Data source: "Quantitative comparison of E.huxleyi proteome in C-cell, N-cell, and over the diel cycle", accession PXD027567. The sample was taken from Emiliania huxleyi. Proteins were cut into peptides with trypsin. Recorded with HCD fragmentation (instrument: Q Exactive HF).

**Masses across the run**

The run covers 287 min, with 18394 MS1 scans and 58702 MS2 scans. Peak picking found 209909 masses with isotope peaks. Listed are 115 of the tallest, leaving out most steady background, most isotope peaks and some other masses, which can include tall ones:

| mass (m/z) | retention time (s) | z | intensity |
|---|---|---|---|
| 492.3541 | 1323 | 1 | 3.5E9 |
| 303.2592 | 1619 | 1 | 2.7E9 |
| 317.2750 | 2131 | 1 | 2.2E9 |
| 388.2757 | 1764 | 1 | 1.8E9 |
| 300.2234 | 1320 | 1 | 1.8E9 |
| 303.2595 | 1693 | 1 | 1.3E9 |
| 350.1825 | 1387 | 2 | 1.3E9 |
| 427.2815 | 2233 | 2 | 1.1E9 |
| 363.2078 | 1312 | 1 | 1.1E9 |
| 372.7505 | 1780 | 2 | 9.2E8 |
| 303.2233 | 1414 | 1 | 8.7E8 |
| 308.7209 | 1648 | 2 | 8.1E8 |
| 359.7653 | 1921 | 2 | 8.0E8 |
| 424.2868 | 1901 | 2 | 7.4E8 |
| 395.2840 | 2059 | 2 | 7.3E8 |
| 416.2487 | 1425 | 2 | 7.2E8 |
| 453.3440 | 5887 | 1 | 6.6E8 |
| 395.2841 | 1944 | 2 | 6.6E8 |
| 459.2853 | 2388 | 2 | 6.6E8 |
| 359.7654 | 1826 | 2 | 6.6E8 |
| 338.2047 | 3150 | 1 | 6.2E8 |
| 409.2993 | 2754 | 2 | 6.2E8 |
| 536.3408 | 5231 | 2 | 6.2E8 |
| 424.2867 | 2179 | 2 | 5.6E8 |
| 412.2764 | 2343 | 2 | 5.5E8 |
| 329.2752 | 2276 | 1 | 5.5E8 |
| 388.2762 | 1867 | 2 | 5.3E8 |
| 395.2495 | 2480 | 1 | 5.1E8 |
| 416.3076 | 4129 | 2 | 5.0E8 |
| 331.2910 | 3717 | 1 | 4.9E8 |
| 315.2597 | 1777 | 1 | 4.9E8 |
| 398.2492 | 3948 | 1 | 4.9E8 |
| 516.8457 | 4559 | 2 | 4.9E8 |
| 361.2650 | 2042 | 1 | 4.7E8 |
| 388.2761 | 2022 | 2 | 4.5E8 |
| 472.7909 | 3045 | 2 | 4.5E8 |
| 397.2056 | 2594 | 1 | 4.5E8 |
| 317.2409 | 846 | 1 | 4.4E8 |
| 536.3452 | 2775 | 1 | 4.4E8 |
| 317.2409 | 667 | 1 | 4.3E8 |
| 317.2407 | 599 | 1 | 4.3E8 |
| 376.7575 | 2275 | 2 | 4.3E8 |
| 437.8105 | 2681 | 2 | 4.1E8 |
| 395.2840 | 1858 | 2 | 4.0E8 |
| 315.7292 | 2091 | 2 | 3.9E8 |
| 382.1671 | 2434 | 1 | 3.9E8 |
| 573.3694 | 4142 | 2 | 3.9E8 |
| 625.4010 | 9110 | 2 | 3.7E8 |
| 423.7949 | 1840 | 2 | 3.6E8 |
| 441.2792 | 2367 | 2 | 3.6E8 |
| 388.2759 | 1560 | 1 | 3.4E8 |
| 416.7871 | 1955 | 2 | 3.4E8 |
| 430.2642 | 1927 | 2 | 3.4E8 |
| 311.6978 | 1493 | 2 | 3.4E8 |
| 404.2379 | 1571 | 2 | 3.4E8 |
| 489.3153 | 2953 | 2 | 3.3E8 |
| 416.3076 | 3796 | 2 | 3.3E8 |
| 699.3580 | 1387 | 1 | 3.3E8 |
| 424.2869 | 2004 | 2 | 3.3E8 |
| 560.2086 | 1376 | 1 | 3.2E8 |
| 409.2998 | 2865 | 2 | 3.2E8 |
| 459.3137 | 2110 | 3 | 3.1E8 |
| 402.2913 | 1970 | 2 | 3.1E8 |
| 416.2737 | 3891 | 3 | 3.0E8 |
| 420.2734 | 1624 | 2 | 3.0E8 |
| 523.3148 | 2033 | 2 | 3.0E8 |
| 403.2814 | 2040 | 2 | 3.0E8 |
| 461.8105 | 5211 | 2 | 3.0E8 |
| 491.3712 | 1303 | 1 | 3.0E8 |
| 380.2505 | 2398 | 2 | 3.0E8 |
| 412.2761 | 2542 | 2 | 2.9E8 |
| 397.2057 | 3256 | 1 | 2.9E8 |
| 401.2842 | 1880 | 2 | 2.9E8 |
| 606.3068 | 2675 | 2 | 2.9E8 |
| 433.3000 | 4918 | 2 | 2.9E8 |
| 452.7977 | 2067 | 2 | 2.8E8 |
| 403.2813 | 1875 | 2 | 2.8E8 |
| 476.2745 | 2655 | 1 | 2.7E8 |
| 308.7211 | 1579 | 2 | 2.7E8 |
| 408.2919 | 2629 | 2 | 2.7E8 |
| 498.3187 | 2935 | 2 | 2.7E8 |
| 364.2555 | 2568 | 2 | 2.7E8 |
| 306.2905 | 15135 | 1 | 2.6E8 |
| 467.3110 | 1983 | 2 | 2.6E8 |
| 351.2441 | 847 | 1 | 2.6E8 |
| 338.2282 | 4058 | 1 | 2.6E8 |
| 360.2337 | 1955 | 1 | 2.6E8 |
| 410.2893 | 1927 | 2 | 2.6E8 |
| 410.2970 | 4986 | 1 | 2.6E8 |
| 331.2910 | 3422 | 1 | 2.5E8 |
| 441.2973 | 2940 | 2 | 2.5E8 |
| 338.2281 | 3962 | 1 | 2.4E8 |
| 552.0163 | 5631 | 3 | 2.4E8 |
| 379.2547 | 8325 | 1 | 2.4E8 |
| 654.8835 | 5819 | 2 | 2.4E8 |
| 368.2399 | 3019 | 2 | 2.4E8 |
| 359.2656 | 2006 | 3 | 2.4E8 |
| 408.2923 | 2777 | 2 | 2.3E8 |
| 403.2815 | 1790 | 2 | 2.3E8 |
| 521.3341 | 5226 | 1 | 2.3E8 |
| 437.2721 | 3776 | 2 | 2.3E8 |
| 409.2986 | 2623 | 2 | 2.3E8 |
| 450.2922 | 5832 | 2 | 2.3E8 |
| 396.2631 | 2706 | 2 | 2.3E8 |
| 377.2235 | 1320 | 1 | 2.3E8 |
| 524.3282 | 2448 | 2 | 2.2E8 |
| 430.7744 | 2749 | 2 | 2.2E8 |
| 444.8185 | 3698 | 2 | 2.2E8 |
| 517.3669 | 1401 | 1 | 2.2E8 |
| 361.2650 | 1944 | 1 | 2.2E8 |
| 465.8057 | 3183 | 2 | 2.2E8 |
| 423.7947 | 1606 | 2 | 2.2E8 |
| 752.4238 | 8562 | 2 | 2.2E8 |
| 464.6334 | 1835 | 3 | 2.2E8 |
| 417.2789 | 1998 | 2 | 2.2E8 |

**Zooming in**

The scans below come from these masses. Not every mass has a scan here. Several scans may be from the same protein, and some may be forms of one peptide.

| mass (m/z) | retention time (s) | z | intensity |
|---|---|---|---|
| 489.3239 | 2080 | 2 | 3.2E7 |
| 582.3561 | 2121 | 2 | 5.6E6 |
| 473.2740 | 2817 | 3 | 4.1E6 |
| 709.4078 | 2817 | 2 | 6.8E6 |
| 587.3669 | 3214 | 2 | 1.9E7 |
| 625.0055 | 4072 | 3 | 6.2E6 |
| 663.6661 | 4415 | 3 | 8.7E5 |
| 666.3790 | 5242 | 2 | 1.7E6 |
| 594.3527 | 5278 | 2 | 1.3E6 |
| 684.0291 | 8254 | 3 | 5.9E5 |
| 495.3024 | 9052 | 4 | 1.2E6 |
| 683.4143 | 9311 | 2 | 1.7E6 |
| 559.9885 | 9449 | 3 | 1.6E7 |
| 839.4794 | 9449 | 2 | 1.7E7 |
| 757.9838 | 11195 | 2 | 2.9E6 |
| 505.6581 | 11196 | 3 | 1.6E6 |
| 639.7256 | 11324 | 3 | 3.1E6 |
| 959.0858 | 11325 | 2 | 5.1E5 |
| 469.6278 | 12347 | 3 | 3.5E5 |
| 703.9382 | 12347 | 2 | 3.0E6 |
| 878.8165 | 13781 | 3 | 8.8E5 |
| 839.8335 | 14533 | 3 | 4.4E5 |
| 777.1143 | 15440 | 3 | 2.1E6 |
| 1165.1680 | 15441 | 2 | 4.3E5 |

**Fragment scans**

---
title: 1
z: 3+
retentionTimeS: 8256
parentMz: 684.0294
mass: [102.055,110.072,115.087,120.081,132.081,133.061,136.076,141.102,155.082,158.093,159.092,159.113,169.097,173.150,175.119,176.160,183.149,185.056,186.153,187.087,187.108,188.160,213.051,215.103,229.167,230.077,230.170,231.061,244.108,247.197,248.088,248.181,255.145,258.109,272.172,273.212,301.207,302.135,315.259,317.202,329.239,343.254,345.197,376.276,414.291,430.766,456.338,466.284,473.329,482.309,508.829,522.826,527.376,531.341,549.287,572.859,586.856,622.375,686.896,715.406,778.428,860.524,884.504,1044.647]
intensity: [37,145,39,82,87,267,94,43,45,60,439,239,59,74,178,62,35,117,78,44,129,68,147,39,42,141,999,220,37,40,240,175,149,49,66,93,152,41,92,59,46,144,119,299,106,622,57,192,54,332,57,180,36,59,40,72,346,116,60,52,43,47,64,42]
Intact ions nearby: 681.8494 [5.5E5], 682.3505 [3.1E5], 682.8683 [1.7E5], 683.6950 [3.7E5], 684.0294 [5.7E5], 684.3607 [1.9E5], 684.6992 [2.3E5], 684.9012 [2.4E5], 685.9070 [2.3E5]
Candidates:
  (+229.16)-SK(+229.16)ADALQAEGWSVDN picked at isotope +1	99%
Peaks accounted for:
133.06	y1
248.09	y2
317.20	b1
860.52	b4
430.77	b4++
466.28	b5++
1044.65	b6
522.83	b6++
586.86	b7++
622.38	b8++
686.90	b9++
715.41	b10++
230.08	y2-H2O
231.06	y2-NH3
258.11	int. ADA
302.14	int. SVD
102.06	imm(E)
159.09	imm(W)
230.17	cleaved tag

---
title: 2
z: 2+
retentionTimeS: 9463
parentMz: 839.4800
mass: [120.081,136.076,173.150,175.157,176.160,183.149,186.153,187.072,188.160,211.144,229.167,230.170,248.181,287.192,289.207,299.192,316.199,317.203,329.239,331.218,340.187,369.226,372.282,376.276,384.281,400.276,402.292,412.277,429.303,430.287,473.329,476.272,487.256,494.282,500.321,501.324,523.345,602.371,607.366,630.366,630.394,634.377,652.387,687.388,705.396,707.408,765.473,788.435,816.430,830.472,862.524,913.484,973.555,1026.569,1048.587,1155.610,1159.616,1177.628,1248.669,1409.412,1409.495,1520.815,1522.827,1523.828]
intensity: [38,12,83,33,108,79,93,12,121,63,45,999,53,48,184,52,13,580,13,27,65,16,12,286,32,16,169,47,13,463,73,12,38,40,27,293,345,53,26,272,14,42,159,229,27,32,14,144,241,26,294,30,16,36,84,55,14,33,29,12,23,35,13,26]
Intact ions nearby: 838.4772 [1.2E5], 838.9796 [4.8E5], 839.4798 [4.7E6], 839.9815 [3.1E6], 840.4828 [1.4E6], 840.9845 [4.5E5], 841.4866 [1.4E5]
Candidates:
  (+229.16)-SLAEGEPLEFK(+229.16)	99%
Peaks accounted for:
376.28	y1
523.35	y2
652.39	y3
765.47	y4
862.52	y5
1048.59	y7
1177.63	y8
1248.67	y9
317.20	b1
430.29	b2
501.32	b3
630.37	b4
687.39	b5
816.43	b6
913.48	b7
1026.57	b8
1155.61	b9
634.38	y3-H2O
973.56	y6-H2O
1159.62	y8-H2O
412.28	b2-H2O
289.21	a1
402.29	a2
473.33	a3
602.37	a4
788.44	a6
830.47	precursor-H2O++
183.15	int. PL-CO
187.07	int. EG
211.14	int. PL
340.19	int. EPL
487.26	int. PLEF
120.08	imm(F)
230.17	cleaved tag

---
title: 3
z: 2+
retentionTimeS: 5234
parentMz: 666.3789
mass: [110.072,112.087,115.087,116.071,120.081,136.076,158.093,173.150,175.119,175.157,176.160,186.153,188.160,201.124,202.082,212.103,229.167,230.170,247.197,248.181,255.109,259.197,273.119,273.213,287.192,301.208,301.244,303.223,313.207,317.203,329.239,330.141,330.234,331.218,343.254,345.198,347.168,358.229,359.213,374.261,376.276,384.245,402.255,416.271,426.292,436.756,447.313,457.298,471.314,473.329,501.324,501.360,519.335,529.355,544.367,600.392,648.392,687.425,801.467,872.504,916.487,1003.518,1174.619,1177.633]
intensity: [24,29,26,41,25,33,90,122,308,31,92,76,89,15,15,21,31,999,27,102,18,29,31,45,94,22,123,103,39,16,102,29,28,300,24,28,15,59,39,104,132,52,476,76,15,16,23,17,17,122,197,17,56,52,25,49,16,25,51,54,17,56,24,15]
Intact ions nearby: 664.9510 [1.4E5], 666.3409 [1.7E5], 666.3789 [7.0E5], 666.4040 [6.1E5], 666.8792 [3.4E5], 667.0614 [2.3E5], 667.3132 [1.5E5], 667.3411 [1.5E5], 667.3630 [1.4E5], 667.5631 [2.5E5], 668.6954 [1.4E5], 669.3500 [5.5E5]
Candidates:
  (+229.16)-VSLASNAIGDR	99%
Peaks accounted for:
175.12	y1
347.17	y3
916.49	y9
1003.52	y10
329.24	b1
416.27	b2
529.36	b3
600.39	b4
687.43	b5
801.47	b6
872.50	b7
158.09	y1-NH3
273.12	y2-NH3
330.14	y3-NH3
301.24	a1
501.36	a3
112.09	imm(R-NH3)
230.17	cleaved tag

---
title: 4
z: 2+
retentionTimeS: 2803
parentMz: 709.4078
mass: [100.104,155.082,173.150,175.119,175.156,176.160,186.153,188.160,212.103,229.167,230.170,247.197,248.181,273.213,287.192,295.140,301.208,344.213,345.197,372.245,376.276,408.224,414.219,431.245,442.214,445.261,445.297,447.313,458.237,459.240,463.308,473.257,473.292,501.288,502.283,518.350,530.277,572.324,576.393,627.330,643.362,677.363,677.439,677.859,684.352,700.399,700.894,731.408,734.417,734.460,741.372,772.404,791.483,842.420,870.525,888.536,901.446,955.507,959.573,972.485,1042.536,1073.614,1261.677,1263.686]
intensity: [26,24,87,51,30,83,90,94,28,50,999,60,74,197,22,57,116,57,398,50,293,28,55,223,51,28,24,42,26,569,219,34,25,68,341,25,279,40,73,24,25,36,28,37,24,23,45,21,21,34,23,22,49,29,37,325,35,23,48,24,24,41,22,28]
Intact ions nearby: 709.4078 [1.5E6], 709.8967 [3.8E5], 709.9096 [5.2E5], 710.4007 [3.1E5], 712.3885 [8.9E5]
Candidates:
  (+229.16)-DNAPGGTLSK(+229.16)	99%
Peaks accounted for:
376.28	y1
463.31	y2
576.39	y3
677.44	y4
734.46	y5
791.48	y6
888.54	y7
959.57	y8
1073.61	y9
345.20	b1
459.24	b2
530.28	b3
627.33	b4
684.35	b5
741.37	b6
842.42	b7
955.51	b8
1042.54	b9
445.30	y2-H2O
870.53	y7-H2O
442.21	b2-NH3
431.25	a2
502.28	a3
700.40	precursor-H2O++
700.89	precursor-NH3++
155.08	int. PG
212.10	int. PGG
230.17	cleaved tag

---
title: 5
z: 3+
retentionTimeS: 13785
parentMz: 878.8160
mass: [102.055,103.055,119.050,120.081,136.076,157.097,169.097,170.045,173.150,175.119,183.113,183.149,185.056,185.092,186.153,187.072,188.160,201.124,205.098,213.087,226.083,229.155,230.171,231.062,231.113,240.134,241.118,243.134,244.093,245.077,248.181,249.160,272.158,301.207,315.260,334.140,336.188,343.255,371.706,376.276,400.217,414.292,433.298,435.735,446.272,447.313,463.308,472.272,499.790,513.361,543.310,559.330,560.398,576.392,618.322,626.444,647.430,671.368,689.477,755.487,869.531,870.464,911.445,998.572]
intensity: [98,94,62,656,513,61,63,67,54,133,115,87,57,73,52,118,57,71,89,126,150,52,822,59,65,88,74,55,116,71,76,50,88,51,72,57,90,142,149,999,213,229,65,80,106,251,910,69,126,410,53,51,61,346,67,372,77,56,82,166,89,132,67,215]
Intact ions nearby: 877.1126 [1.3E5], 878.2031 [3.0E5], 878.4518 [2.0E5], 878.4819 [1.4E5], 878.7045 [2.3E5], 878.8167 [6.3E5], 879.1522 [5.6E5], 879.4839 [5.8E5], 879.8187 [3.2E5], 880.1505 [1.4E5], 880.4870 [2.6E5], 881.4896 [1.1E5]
Candidates:
  (+229.16)-IAVIENEFGEVGVDDELLSK(+229.16)	99%
Peaks accounted for:
376.28	y1
463.31	y2
576.39	y3
689.48	y4
343.26	b1
414.29	b2
513.36	b3
626.44	b4
755.49	b5
869.53	b6
998.57	b7
315.26	a1
157.10	int. VG
183.11	int. LS-H2O
187.07	int. GE
201.12	int. LS
205.10	int. FG
226.08	int. EN-H2O
231.06	int. DD
243.13	int. IE
244.09	int. EN
245.08	int. DE
334.14	int. EFG
102.06	imm(E)
120.08	imm(F)
230.17	cleaved tag

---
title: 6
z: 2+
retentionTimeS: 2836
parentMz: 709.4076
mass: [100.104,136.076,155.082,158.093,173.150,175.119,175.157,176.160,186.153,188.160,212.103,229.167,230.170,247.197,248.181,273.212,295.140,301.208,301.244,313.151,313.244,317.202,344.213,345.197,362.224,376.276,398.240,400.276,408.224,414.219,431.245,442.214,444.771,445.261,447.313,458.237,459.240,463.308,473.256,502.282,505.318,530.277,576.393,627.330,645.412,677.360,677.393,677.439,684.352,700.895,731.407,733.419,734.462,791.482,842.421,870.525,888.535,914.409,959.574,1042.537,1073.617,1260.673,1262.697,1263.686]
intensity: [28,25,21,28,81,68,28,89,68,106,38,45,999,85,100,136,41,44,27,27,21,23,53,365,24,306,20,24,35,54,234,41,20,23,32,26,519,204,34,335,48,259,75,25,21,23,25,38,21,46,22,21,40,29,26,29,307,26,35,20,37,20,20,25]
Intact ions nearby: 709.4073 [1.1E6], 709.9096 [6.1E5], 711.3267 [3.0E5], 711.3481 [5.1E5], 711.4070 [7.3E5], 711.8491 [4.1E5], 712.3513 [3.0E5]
The same precursor as scan 4. Shared peaks include that scan's y2, y3, y4, y5, y6, y7, y8 and y9.
Candidates:
  (+229.16)-DNAPGGTLSK(+229.16)	99%
Peaks accounted for:
376.28	y1
463.31	y2
576.39	y3
677.44	y4
734.46	y5
791.48	y6
888.54	y7
444.77	y7++
959.57	y8
1073.62	y9
345.20	b1
459.24	b2
530.28	b3
627.33	b4
684.35	b5
842.42	b7
1042.54	b9
870.53	y7-H2O
442.21	b2-NH3
317.20	a1
431.25	a2
502.28	a3
700.90	precursor-NH3++
155.08	int. PG
212.10	int. PGG
313.15	int. PGGT
230.17	cleaved tag

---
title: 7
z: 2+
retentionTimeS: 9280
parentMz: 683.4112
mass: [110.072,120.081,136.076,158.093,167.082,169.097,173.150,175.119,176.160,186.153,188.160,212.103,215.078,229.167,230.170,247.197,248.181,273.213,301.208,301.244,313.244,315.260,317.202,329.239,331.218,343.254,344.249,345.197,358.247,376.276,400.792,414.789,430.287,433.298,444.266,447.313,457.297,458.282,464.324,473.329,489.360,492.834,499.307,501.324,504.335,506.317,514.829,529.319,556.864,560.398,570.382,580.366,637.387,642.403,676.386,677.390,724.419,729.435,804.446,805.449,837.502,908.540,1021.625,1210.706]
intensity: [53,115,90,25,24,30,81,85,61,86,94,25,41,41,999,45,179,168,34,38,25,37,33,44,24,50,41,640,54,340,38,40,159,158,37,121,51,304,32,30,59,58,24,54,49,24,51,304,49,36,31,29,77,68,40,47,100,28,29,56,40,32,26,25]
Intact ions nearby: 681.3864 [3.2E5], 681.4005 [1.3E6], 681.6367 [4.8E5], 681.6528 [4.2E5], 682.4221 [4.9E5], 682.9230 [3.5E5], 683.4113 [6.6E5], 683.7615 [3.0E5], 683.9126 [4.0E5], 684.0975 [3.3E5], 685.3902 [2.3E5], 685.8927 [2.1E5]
Candidates:
  (+229.16)-DLALSGFGK(+229.16)	99%
Peaks accounted for:
376.28	y1
433.30	y2
580.37	y3
637.39	y4
724.42	y5
837.50	y6
908.54	y7
1021.63	y8
345.20	b1
458.28	b2
529.32	b3
642.40	b4
729.44	b5
317.20	a1
430.29	a2
501.32	a3
120.08	imm(F)
230.17	cleaved tag

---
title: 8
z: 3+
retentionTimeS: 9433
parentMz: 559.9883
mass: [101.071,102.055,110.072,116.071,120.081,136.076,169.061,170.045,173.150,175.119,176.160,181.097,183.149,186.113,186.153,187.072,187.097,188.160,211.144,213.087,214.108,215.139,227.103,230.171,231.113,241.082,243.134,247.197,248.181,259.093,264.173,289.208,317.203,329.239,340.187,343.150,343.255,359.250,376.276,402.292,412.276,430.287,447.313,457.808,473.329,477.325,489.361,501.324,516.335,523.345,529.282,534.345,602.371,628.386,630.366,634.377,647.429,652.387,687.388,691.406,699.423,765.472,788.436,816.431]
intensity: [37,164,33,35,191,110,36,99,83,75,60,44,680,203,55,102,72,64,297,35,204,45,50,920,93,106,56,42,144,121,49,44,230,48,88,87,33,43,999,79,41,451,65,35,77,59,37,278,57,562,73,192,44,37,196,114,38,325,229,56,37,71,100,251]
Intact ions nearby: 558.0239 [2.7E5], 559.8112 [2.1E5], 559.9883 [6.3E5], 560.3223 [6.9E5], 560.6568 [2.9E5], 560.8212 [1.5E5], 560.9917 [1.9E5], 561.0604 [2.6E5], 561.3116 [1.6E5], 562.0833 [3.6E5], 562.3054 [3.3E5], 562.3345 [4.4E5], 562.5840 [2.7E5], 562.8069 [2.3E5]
Same neutral mass as scan 2, in a different charge state and at about the same time. The peaks in common include scan 2's b3, b4, b5, b6, y1, y2, y3 and y4.
Candidates:
  (+229.16)-SLAEGEPLEFK(+229.16)	99%
Peaks accounted for:
376.28	y1
523.35	y2
652.39	y3
765.47	y4
317.20	b1
430.29	b2
501.32	b3
630.37	b4
687.39	b5
816.43	b6
359.25	y1-NH3
634.38	y3-H2O
412.28	b2-H2O
289.21	a1
402.29	a2
473.33	a3
602.37	a4
788.44	a6
169.06	int. EG-H2O
183.15	int. PL-CO
187.07	int. EG
211.14	int. PL
215.14	int. LE-CO
227.10	int. EP
243.13	int. LE
340.19	int. EPL
102.06	imm(E)
120.08	imm(F)
230.17	cleaved tag

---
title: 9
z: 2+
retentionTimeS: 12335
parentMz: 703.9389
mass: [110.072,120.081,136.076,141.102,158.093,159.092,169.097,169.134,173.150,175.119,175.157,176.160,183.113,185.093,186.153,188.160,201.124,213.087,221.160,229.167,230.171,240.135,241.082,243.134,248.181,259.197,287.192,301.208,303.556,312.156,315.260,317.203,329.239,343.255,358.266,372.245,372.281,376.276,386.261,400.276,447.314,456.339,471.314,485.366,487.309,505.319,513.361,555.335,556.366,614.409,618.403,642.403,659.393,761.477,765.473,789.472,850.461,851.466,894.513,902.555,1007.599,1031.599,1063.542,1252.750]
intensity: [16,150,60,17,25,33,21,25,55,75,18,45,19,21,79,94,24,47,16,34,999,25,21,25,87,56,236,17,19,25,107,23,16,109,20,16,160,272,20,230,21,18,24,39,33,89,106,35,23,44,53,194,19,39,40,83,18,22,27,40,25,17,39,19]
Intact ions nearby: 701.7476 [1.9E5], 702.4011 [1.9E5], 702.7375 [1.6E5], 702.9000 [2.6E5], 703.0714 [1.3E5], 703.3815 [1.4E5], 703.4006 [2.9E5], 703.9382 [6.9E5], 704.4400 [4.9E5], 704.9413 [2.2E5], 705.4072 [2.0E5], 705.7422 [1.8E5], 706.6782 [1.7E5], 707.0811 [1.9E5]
Candidates:
  (+229.16)-GLLEFIEK(+229.16)	99%
Peaks accounted for:
376.28	y1
505.32	y2
618.40	y3
765.47	y4
894.51	y5
1007.60	y6
287.19	b1
400.28	b2
513.36	b3
642.40	b4
789.47	b5
902.56	b6
1031.60	b7
358.27	y1-H2O
487.31	y2-H2O
259.20	a1
372.28	a2
485.37	a3
614.41	a4
761.48	a5
243.13	int. LE
120.08	imm(F)
230.17	cleaved tag

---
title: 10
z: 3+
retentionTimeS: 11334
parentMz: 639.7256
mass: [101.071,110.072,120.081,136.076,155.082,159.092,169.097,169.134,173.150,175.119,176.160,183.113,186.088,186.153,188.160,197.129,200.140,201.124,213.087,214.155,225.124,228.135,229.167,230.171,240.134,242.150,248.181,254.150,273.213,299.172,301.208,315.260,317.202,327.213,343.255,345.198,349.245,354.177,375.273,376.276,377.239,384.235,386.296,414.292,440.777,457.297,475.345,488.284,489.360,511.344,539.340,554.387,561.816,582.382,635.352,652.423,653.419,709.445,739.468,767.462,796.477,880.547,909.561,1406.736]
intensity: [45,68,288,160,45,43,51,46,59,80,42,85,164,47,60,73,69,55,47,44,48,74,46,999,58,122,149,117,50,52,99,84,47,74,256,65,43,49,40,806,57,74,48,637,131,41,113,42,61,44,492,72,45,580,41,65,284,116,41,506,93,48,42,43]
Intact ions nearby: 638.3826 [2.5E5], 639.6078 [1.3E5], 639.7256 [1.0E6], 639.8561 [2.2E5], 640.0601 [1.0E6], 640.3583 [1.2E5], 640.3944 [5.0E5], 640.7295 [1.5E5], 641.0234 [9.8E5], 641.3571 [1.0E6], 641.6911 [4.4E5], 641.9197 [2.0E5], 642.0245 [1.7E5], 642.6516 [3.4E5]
Candidates:
  (+229.16)-LAPAANLQLSGLYK(+229.16)	99%
Peaks accounted for:
376.28	y1
539.34	y2
652.42	y3
709.45	y4
796.48	y5
909.56	y6
343.26	b1
414.29	b2
511.34	b3
582.38	b4
653.42	b5
767.46	b6
880.55	b7
315.26	a1
386.30	a2
554.39	a4
739.47	a6
169.10	int. AP
183.11	int. LS-H2O
186.09	int. AN
200.14	int. NL-CO
201.12	int. LS
214.16	int. LQ-CO
228.14	int. NL
240.13	int. APA
242.15	int. LQ
299.17	int. ANL
354.18	int. PAAN
101.07	imm(Q)
136.08	imm(Y)
230.17	cleaved tag

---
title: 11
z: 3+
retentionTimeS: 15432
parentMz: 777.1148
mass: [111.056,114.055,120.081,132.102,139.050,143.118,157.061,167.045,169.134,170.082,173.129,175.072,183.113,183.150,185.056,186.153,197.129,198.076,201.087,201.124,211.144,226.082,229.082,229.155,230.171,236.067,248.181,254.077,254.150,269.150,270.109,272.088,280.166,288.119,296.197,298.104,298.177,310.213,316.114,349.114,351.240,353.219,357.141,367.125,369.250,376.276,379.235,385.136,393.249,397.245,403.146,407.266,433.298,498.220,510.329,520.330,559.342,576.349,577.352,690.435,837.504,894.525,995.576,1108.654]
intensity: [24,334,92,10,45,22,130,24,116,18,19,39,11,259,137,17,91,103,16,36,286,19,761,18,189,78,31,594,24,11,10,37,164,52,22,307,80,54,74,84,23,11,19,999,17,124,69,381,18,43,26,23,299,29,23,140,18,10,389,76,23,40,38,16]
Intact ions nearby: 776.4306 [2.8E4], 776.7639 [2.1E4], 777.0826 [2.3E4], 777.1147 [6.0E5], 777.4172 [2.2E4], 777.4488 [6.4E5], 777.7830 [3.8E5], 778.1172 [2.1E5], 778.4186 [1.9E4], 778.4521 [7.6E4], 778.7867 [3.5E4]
Candidates:
  (+42.01)-ADSSIPLVPVTVLTGFLGSGK(+229.16)	99%
Peaks accounted for:
376.28	y1
433.30	y2
520.33	y3
577.35	y4
690.44	y5
837.50	y6
894.53	y7
995.58	y8
1108.65	y9
114.06	b1
229.08	b2
316.11	b3
403.15	b4
559.34	y4-H2O
298.10	b3-H2O
385.14	b4-H2O
498.22	b5-H2O
201.09	a2
288.12	a3
157.06	int. SS-H2O
169.13	int. VP-CO
173.13	int. SI-CO
175.07	int. SS
183.11	int. SI-H2O
183.15	int. IP-CO
197.13	int. VP
201.12	int. SI
211.14	int. IP
280.17	int. SIP-H2O
296.20	int. VPV
298.18	int. SIP
310.21	int. PLV
397.25	int. VPVT
407.27	int. PLVP
510.33	int. PVTVL
120.08	imm(F)
230.17	cleaved tag

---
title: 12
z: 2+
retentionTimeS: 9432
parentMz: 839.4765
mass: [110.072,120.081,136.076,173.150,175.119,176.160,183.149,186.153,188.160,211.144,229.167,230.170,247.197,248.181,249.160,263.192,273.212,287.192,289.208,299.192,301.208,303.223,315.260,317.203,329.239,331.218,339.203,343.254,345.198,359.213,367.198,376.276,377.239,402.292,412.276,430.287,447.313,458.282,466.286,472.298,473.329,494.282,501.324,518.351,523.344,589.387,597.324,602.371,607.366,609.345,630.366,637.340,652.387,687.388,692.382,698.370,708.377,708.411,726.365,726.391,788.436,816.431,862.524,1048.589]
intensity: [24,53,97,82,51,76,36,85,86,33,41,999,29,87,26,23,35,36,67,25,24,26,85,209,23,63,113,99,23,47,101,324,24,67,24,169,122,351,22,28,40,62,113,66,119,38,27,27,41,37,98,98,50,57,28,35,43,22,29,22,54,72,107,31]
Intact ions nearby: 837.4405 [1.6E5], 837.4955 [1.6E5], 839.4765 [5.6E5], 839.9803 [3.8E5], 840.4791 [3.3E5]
Same neutral mass as scan 8, in a different charge state and at about the same time. The peaks in common include that scan's b2, b3, b4, b5, b6, y1, y2 and y3.
Candidates:
  (+229.16)-SLAEGEPLEFK(+229.16)	99%
Peaks accounted for:
376.28	y1
523.34	y2
652.39	y3
862.52	y5
1048.59	y7
317.20	b1
430.29	b2
501.32	b3
630.37	b4
687.39	b5
816.43	b6
412.28	b2-H2O
289.21	a1
402.29	a2
473.33	a3
602.37	a4
788.44	a6
120.08	imm(F)
230.17	cleaved tag

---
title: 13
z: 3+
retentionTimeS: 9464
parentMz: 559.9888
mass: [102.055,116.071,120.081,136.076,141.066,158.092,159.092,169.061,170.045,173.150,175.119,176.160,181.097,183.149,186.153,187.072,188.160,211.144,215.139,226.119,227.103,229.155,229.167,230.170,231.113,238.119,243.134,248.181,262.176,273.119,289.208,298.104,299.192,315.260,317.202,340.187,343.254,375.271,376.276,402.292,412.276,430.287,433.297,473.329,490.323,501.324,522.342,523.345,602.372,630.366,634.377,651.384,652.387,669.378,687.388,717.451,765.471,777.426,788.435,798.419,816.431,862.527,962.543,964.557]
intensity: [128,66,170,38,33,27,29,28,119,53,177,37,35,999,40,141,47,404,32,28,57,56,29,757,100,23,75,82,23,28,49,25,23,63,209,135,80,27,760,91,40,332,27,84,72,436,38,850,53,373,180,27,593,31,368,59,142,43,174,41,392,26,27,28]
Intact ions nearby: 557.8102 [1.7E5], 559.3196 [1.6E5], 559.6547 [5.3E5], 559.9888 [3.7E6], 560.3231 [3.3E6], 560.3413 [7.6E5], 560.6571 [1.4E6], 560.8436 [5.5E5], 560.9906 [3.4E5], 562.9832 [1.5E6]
The same neutral mass as scan 2, in a different charge state and at about the same time. The peaks in common include that scan's b4, b5, b6, y1, y2, y3, y4 and y5.
Candidates:
  (+229.16)-SLAEGEPLEFK(+229.16)	99%
Peaks accounted for:
376.28	y1
523.35	y2
262.18	y2++
652.39	y3
765.47	y4
862.53	y5
317.20	b1
430.29	b2
501.32	b3
630.37	b4
687.39	b5
816.43	b6
634.38	y3-H2O
412.28	b2-H2O
669.38	b5-H2O
798.42	b6-H2O
289.21	a1
402.29	a2
473.33	a3
602.37	a4
788.44	a6
169.06	int. EG-H2O
183.15	int. PL-CO
187.07	int. EG
211.14	int. PL
215.14	int. LE-CO
227.10	int. EP
243.13	int. LE
340.19	int. EPL
102.06	imm(E)
120.08	imm(F)
230.17	cleaved tag

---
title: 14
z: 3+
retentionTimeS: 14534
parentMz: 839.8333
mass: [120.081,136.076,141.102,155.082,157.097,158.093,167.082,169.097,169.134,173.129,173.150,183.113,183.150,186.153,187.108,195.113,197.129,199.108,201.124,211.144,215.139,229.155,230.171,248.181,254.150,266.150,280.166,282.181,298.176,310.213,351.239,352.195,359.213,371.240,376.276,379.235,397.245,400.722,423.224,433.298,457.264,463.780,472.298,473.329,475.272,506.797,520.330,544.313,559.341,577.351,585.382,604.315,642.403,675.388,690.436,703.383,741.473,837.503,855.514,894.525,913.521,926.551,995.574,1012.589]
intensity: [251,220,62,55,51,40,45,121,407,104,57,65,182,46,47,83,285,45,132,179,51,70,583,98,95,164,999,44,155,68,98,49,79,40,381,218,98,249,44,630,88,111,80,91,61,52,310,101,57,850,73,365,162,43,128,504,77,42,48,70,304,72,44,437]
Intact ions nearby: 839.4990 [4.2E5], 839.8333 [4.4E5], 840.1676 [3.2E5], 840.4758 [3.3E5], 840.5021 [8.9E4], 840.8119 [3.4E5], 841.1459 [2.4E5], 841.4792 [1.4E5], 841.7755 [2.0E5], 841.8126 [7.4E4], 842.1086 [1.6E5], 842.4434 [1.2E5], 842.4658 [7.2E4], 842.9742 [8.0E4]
Candidates:
  (+229.16)-ADSSIPLVPVTVLTGFLGSGK(+229.16) picked at isotope +1	99%
Peaks accounted for:
376.28	y1
433.30	y2
520.33	y3
577.35	y4
690.44	y5
837.50	y6
894.53	y7
995.57	y8
703.38	b5
913.52	b7
1012.59	b8
559.34	y4-H2O
475.27	a3
675.39	a5
280.17	int. SIP-H2O
298.18	int. SIP
310.21	int. PLV
397.25	int. VPVT
120.08	imm(F)
230.17	cleaved tag

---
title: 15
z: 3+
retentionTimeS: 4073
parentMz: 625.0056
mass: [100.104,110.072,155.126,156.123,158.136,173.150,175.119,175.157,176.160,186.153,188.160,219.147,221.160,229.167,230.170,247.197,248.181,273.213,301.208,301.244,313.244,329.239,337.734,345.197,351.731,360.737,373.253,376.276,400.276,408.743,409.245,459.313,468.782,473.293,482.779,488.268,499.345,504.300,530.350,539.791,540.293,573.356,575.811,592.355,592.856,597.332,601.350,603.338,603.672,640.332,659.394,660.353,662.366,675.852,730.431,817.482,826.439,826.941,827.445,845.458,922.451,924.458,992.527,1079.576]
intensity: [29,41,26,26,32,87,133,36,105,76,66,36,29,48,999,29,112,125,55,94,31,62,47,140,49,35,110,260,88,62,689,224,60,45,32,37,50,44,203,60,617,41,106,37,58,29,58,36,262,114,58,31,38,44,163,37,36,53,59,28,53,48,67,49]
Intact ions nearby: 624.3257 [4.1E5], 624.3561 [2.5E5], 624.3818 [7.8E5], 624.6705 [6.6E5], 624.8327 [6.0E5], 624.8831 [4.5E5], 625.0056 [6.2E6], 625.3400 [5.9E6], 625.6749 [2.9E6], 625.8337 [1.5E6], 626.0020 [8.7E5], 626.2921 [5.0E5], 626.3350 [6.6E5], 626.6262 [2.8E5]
Candidates:
  (+229.16)-DK(+229.16)DFDAEAM(+15.99)K(+229.16)	99%
Peaks accounted for:
376.28	y1
345.20	b1
351.73	b2++
817.48	b3
409.25	b3++
482.78	b4++
1079.58	b5
540.29	b5++
575.81	b6++
640.33	b7++
675.85	b8++
459.31	y2-CH4SO
530.35	y3-CH4SO
659.39	y4-CH4SO
730.43	y5-CH4SO
845.46	y6-CH4SO
992.53	y7-CH4SO
603.67	precursor-CH4SO+++
230.17	cleaved tag

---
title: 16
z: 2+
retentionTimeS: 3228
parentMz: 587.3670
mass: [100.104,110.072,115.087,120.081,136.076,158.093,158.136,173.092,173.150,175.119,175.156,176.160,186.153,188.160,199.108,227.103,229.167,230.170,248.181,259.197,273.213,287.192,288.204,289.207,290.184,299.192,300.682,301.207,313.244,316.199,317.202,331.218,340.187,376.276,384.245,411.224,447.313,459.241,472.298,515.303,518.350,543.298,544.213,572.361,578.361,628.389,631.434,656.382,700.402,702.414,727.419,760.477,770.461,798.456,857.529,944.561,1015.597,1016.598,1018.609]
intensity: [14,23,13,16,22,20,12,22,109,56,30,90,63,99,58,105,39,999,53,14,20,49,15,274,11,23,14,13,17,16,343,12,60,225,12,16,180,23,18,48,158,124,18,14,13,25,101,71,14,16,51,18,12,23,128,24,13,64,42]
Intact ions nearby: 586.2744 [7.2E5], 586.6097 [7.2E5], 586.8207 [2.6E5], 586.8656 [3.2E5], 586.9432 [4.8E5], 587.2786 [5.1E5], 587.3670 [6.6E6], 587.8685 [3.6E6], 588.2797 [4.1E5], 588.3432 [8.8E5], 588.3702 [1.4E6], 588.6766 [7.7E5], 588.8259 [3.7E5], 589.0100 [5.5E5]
Candidates:
  (+229.16)-SPELAAK(+229.16)	95%
Peaks accounted for:
376.28	y1
447.31	y2
518.35	y3
631.43	y4
760.48	y5
857.53	y6
317.20	b1
543.30	b3
656.38	b4
727.42	b5
798.46	b6
289.21	a1
515.30	a3
628.39	a4
770.46	a6
578.36	precursor-H2O++
199.11	int. PE-CO
227.10	int. PE
340.19	int. PEL
411.22	int. PELA
230.17	cleaved tag

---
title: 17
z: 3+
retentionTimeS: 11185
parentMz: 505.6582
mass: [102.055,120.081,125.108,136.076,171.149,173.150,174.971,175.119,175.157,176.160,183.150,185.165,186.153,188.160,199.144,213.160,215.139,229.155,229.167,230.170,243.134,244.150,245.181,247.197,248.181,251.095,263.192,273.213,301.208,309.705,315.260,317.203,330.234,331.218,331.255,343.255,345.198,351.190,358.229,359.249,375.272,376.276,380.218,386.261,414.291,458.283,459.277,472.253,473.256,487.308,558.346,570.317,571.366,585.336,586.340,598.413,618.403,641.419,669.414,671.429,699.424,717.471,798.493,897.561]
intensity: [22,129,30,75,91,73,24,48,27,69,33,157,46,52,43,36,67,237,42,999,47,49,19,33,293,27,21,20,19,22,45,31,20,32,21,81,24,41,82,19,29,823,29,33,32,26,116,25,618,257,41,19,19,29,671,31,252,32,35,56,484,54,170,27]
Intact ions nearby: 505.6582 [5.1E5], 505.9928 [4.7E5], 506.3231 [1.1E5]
Candidates:
  (+229.16)-QDLIVVLEK(+229.16)	99%
Peaks accounted for:
376.28	y1
618.40	y3
309.71	y3++
717.47	y4
358.23	b1
473.26	b2
586.34	b3
699.42	b4
798.49	b5
897.56	b6
359.25	y1-NH3
487.31	y2-H2O
330.23	a1
558.35	a3
671.43	a4
171.15	int. VV-CO
185.17	int. IV-CO
199.14	int. VV
213.16	int. IV
215.14	int. LE-CO
243.13	int. LE
102.06	imm(E)
230.17	cleaved tag

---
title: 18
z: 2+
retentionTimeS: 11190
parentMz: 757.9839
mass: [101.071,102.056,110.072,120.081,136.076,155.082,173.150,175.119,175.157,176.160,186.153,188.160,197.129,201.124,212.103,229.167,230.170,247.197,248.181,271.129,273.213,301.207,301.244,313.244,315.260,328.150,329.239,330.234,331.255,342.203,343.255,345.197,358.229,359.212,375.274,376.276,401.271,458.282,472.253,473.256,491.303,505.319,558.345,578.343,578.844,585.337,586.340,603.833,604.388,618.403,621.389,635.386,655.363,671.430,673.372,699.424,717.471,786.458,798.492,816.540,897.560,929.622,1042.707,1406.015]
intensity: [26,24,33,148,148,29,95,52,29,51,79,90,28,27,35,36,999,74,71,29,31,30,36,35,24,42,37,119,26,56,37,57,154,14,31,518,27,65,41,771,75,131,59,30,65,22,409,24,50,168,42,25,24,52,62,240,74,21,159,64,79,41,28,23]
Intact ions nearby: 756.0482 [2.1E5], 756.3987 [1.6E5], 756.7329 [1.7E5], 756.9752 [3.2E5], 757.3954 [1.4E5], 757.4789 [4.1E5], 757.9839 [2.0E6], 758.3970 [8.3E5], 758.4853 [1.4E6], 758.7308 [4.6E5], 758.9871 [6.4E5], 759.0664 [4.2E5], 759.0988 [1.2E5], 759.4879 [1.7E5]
Same neutral mass as scan 17, in a different charge state and at about the same time. The peaks in common include scan 17's b2, b3, b4, b5, b6, y1, y3 and y4.
Candidates:
  (+229.16)-QDLIVVLEK(+229.16)	99%
Peaks accounted for:
376.28	y1
505.32	y2
618.40	y3
717.47	y4
816.54	y5
929.62	y6
1042.71	y7
358.23	b1
473.26	b2
586.34	b3
699.42	b4
798.49	b5
897.56	b6
330.23	a1
558.35	a3
671.43	a4
342.20	int. DLI
101.07	imm(Q)
102.06	imm(E)
230.17	cleaved tag

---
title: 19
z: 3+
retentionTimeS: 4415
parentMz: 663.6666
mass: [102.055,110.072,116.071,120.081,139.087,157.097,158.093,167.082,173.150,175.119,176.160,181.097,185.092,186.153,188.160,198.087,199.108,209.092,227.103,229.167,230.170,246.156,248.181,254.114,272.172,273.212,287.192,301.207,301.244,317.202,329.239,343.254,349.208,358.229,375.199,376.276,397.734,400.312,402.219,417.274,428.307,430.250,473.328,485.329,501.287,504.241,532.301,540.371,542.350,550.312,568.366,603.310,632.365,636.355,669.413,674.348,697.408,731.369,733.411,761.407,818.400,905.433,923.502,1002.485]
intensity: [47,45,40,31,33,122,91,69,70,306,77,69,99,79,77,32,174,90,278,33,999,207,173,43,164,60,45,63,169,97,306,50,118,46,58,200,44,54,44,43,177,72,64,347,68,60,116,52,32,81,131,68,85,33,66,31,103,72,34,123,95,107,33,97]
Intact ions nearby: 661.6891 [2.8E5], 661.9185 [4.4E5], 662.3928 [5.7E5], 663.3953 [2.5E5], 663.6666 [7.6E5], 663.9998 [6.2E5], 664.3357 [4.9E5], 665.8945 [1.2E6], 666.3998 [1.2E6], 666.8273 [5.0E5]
Candidates:
  (+229.16)-VVGM(+15.99)EPEPSSGAVEEAR	99%
Peaks accounted for:
175.12	y1
246.16	y2
375.20	y3
504.24	y4
603.31	y5
674.35	y6
731.37	y7
818.40	y8
905.43	y9
1002.49	y10
329.24	b1
428.31	b2
485.33	b3
632.37	b4
761.41	b5
158.09	y1-NH3
568.37	b4-CH4SO
697.41	b5-CH4SO
923.50	b7-CH4SO
301.24	a1
400.31	a2
733.41	a5
102.06	imm(E)
230.17	cleaved tag

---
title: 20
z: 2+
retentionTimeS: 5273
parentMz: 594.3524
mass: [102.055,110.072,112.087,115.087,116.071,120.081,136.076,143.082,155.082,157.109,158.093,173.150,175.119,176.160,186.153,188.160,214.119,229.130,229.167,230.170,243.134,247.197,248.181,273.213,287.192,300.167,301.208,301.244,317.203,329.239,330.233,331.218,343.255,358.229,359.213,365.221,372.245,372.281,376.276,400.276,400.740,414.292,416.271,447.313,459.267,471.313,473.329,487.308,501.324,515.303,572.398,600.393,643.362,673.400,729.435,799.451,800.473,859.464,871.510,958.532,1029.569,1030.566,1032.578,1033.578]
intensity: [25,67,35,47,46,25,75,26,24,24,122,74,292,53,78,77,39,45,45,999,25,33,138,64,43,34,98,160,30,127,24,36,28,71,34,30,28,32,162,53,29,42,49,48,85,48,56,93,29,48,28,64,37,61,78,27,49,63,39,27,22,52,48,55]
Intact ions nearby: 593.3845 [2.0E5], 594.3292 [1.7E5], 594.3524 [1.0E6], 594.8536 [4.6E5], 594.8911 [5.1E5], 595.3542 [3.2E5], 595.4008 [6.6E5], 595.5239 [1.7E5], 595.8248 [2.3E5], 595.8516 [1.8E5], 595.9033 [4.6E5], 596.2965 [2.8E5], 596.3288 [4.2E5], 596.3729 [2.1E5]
Candidates:
  (+229.16)-VSALEAAAAR	99%
Peaks accounted for:
175.12	y1
459.27	y5
859.46	y9
329.24	b1
416.27	b2
487.31	b3
600.39	b4
729.44	b5
800.47	b6
871.51	b7
157.11	y1-H2O
158.09	y1-NH3
229.13	y2-NH3
300.17	y3-NH3
301.24	a1
572.40	a4
214.12	int. AAA
102.06	imm(E)
112.09	imm(R-NH3)
230.17	cleaved tag

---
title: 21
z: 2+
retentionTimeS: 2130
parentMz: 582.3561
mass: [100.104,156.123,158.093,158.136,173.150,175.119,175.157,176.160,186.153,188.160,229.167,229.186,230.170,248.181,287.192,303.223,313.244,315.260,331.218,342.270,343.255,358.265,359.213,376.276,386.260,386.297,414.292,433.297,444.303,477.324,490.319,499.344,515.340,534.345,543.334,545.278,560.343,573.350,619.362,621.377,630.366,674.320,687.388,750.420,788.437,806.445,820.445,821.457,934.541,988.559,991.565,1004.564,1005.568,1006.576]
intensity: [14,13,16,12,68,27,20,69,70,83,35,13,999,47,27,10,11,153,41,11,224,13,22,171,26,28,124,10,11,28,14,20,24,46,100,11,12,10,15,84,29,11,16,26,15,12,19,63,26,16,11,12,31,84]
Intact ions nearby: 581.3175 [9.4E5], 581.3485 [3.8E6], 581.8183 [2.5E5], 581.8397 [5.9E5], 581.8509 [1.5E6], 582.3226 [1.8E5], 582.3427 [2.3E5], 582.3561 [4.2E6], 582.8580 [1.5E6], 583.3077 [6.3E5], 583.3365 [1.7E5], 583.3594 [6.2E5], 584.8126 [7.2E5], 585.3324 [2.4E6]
Candidates:
  (+229.16)-LAESGTK(+229.16)	95%
Peaks accounted for:
376.28	y1
477.32	y2
534.35	y3
621.38	y4
750.42	y5
821.46	y6
343.26	b1
414.29	b2
543.33	b3
630.37	b4
687.39	b5
788.44	b6
358.27	y1-H2O
315.26	a1
386.30	a2
515.34	a3
573.35	precursor-H2O++
230.17	cleaved tag

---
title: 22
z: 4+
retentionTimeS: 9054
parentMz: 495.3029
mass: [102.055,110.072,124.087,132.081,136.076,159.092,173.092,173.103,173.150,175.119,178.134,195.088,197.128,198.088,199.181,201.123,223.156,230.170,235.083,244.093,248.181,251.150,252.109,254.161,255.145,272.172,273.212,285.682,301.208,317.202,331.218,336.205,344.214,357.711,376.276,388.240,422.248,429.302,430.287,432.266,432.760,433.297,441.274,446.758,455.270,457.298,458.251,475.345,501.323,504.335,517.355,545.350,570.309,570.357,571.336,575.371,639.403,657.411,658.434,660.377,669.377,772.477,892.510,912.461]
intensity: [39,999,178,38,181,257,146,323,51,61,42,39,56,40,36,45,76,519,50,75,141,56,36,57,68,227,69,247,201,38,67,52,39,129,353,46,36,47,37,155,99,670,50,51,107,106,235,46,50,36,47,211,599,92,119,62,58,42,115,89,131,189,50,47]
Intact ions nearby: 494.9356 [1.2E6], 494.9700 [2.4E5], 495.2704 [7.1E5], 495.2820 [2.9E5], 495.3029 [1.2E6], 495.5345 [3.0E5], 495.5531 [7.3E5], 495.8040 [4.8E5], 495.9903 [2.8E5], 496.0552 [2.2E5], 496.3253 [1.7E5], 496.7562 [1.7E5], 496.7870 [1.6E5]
Candidates:
  (+229.16)-TTLLNHILTATHGK(+229.16)	99%
Peaks accounted for:
376.28	y1
433.30	y2
570.36	y3
285.68	y3++
336.21	y4++
422.25	y6++
331.22	b1
432.27	b2
545.35	b3
658.43	b4
772.48	b5
455.27	b6++
892.51	b6-NH3
446.76	b6-NH3++
517.36	a3
110.07	imm(H)
230.17	cleaved tag

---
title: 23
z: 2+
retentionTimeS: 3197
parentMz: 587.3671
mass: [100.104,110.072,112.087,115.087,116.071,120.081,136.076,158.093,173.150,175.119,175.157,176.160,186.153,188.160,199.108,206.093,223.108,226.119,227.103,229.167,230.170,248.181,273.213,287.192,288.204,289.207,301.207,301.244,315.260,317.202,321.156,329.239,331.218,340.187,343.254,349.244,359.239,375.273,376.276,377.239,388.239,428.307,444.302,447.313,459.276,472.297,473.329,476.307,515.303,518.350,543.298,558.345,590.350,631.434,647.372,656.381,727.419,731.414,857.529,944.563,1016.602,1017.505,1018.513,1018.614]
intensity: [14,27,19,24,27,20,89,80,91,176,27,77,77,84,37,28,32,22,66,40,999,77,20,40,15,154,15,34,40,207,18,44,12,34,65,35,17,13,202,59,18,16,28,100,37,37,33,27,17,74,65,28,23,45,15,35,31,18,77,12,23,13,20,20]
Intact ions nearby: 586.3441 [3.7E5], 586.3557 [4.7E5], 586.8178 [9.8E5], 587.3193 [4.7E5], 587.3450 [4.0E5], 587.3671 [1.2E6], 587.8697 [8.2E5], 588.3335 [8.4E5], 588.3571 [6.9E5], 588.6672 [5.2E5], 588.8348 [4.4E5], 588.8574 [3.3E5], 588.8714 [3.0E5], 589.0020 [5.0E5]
Same precursor as scan 16. Shared peaks include scan 16's b3, b4, b5, y1, y2, y3, y4 and y6.
Candidates:
  (+229.16)-SPELAAK(+229.16)	90%
Peaks accounted for:
376.28	y1
447.31	y2
518.35	y3
631.43	y4
857.53	y6
317.20	b1
543.30	b3
656.38	b4
727.42	b5
289.21	a1
515.30	a3
340.19	int. PEL
230.17	cleaved tag

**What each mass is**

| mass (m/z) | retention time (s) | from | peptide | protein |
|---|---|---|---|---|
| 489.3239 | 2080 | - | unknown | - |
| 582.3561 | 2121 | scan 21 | (+229.16)-LAESGTK(+229.16) | Uncharacterized protein (R1FRT3) |
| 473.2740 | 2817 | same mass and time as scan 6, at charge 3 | (+229.16)-DNAPGGTLSK(+229.16) | Uncharacterized protein (R1FRT3) |
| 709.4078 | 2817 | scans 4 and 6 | (+229.16)-DNAPGGTLSK(+229.16) | Uncharacterized protein (R1FRT3) |
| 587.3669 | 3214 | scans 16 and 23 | (+229.16)-SPELAAK(+229.16) | Uncharacterized protein (R1FRT3) |
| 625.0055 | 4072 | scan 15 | (+229.16)-DK(+229.16)DFDAEAM(+15.99)K(+229.16) | Uncharacterized protein (R1FRT3) |
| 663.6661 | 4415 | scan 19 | (+229.16)-VVGM(+15.99)EPEPSSGAVEEAR | Uncharacterized protein (R1D7D8) |
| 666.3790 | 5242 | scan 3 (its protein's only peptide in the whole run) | (+229.16)-VSLASNAIGDR | Uncharacterized protein (R1DA92) (rests on one peptide) |
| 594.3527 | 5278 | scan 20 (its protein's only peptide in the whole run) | (+229.16)-VSALEAAAAR | 6-phosphogluconate dehydrogenase NADP-binding domain-containing protein (A0A7S3TXJ8) (rests on one peptide) |
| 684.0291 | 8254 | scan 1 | (+229.16)-SK(+229.16)ADALQAEGWSVDN picked at isotope +1 | Uncharacterized protein (R1D7D8) |
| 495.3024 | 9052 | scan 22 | (+229.16)-TTLLNHILTATHGK(+229.16) | CobW C-terminal domain-containing protein (R1CWH2) |
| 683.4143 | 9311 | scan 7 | (+229.16)-DLALSGFGK(+229.16) | NEDD8-activating enzyme E1 catalytic subunit (R1DG21) |
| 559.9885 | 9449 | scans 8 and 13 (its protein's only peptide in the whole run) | (+229.16)-SLAEGEPLEFK(+229.16) | CSD domain-containing protein (R1DHM9) (rests on one peptide) |
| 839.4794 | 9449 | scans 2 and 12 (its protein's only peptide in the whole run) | (+229.16)-SLAEGEPLEFK(+229.16) | CSD domain-containing protein (R1DHM9) (rests on one peptide) |
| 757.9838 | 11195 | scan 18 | (+229.16)-QDLIVVLEK(+229.16) | CobW C-terminal domain-containing protein (R1CWH2) |
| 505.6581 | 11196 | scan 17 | (+229.16)-QDLIVVLEK(+229.16) | CobW C-terminal domain-containing protein (R1CWH2) |
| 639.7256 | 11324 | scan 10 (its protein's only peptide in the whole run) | (+229.16)-LAPAANLQLSGLYK(+229.16) | Aminopeptidase N (A0A7S3T1W9) (rests on one peptide) |
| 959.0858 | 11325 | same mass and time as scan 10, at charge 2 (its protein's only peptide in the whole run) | (+229.16)-LAPAANLQLSGLYK(+229.16) | Aminopeptidase N (A0A7S3T1W9) (rests on one peptide) |
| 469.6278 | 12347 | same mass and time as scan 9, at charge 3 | (+229.16)-GLLEFIEK(+229.16) | Uncharacterized protein (R1D7D8) |
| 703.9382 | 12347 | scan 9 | (+229.16)-GLLEFIEK(+229.16) | Uncharacterized protein (R1D7D8) |
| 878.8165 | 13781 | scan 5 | (+229.16)-IAVIENEFGEVGVDDELLSK(+229.16) | CobW C-terminal domain-containing protein (R1CWH2) |
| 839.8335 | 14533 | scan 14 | (+229.16)-ADSSIPLVPVTVLTGFLGSGK(+229.16) picked at isotope +1 | CobW C-terminal domain-containing protein (R1CWH2) |
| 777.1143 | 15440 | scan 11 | (+42.01)-ADSSIPLVPVTVLTGFLGSGK(+229.16) | CobW C-terminal domain-containing protein (R1CWH2) |
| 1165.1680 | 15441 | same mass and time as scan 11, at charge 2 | (+42.01)-ADSSIPLVPVTVLTGFLGSGK(+229.16) | CobW C-terminal domain-containing protein (R1CWH2) |

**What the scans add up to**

- Scans 1, 9 and 19: 3 peptides of Uncharacterized protein (EMIHUDRAFT_449600, R1D7D8). These scans cover residues 297-313, 345-352 and 362-376 of its 376 residues.
- Scans 4, 6, 15, 16, 21 and 23: 4 peptides of Uncharacterized protein (EHUX00137_LOCUS47585, R1FRT3). These scans cover residues 71-84, 97-106 and 116-125 of its 174 residues.
- Scans 5, 11, 14, 17, 18 and 22: 4 peptides of CobW C-terminal domain-containing protein (EMIHUDRAFT_43480, R1CWH2). These scans cover residues 2-36, 38-57 and 81-89 of its 323 residues.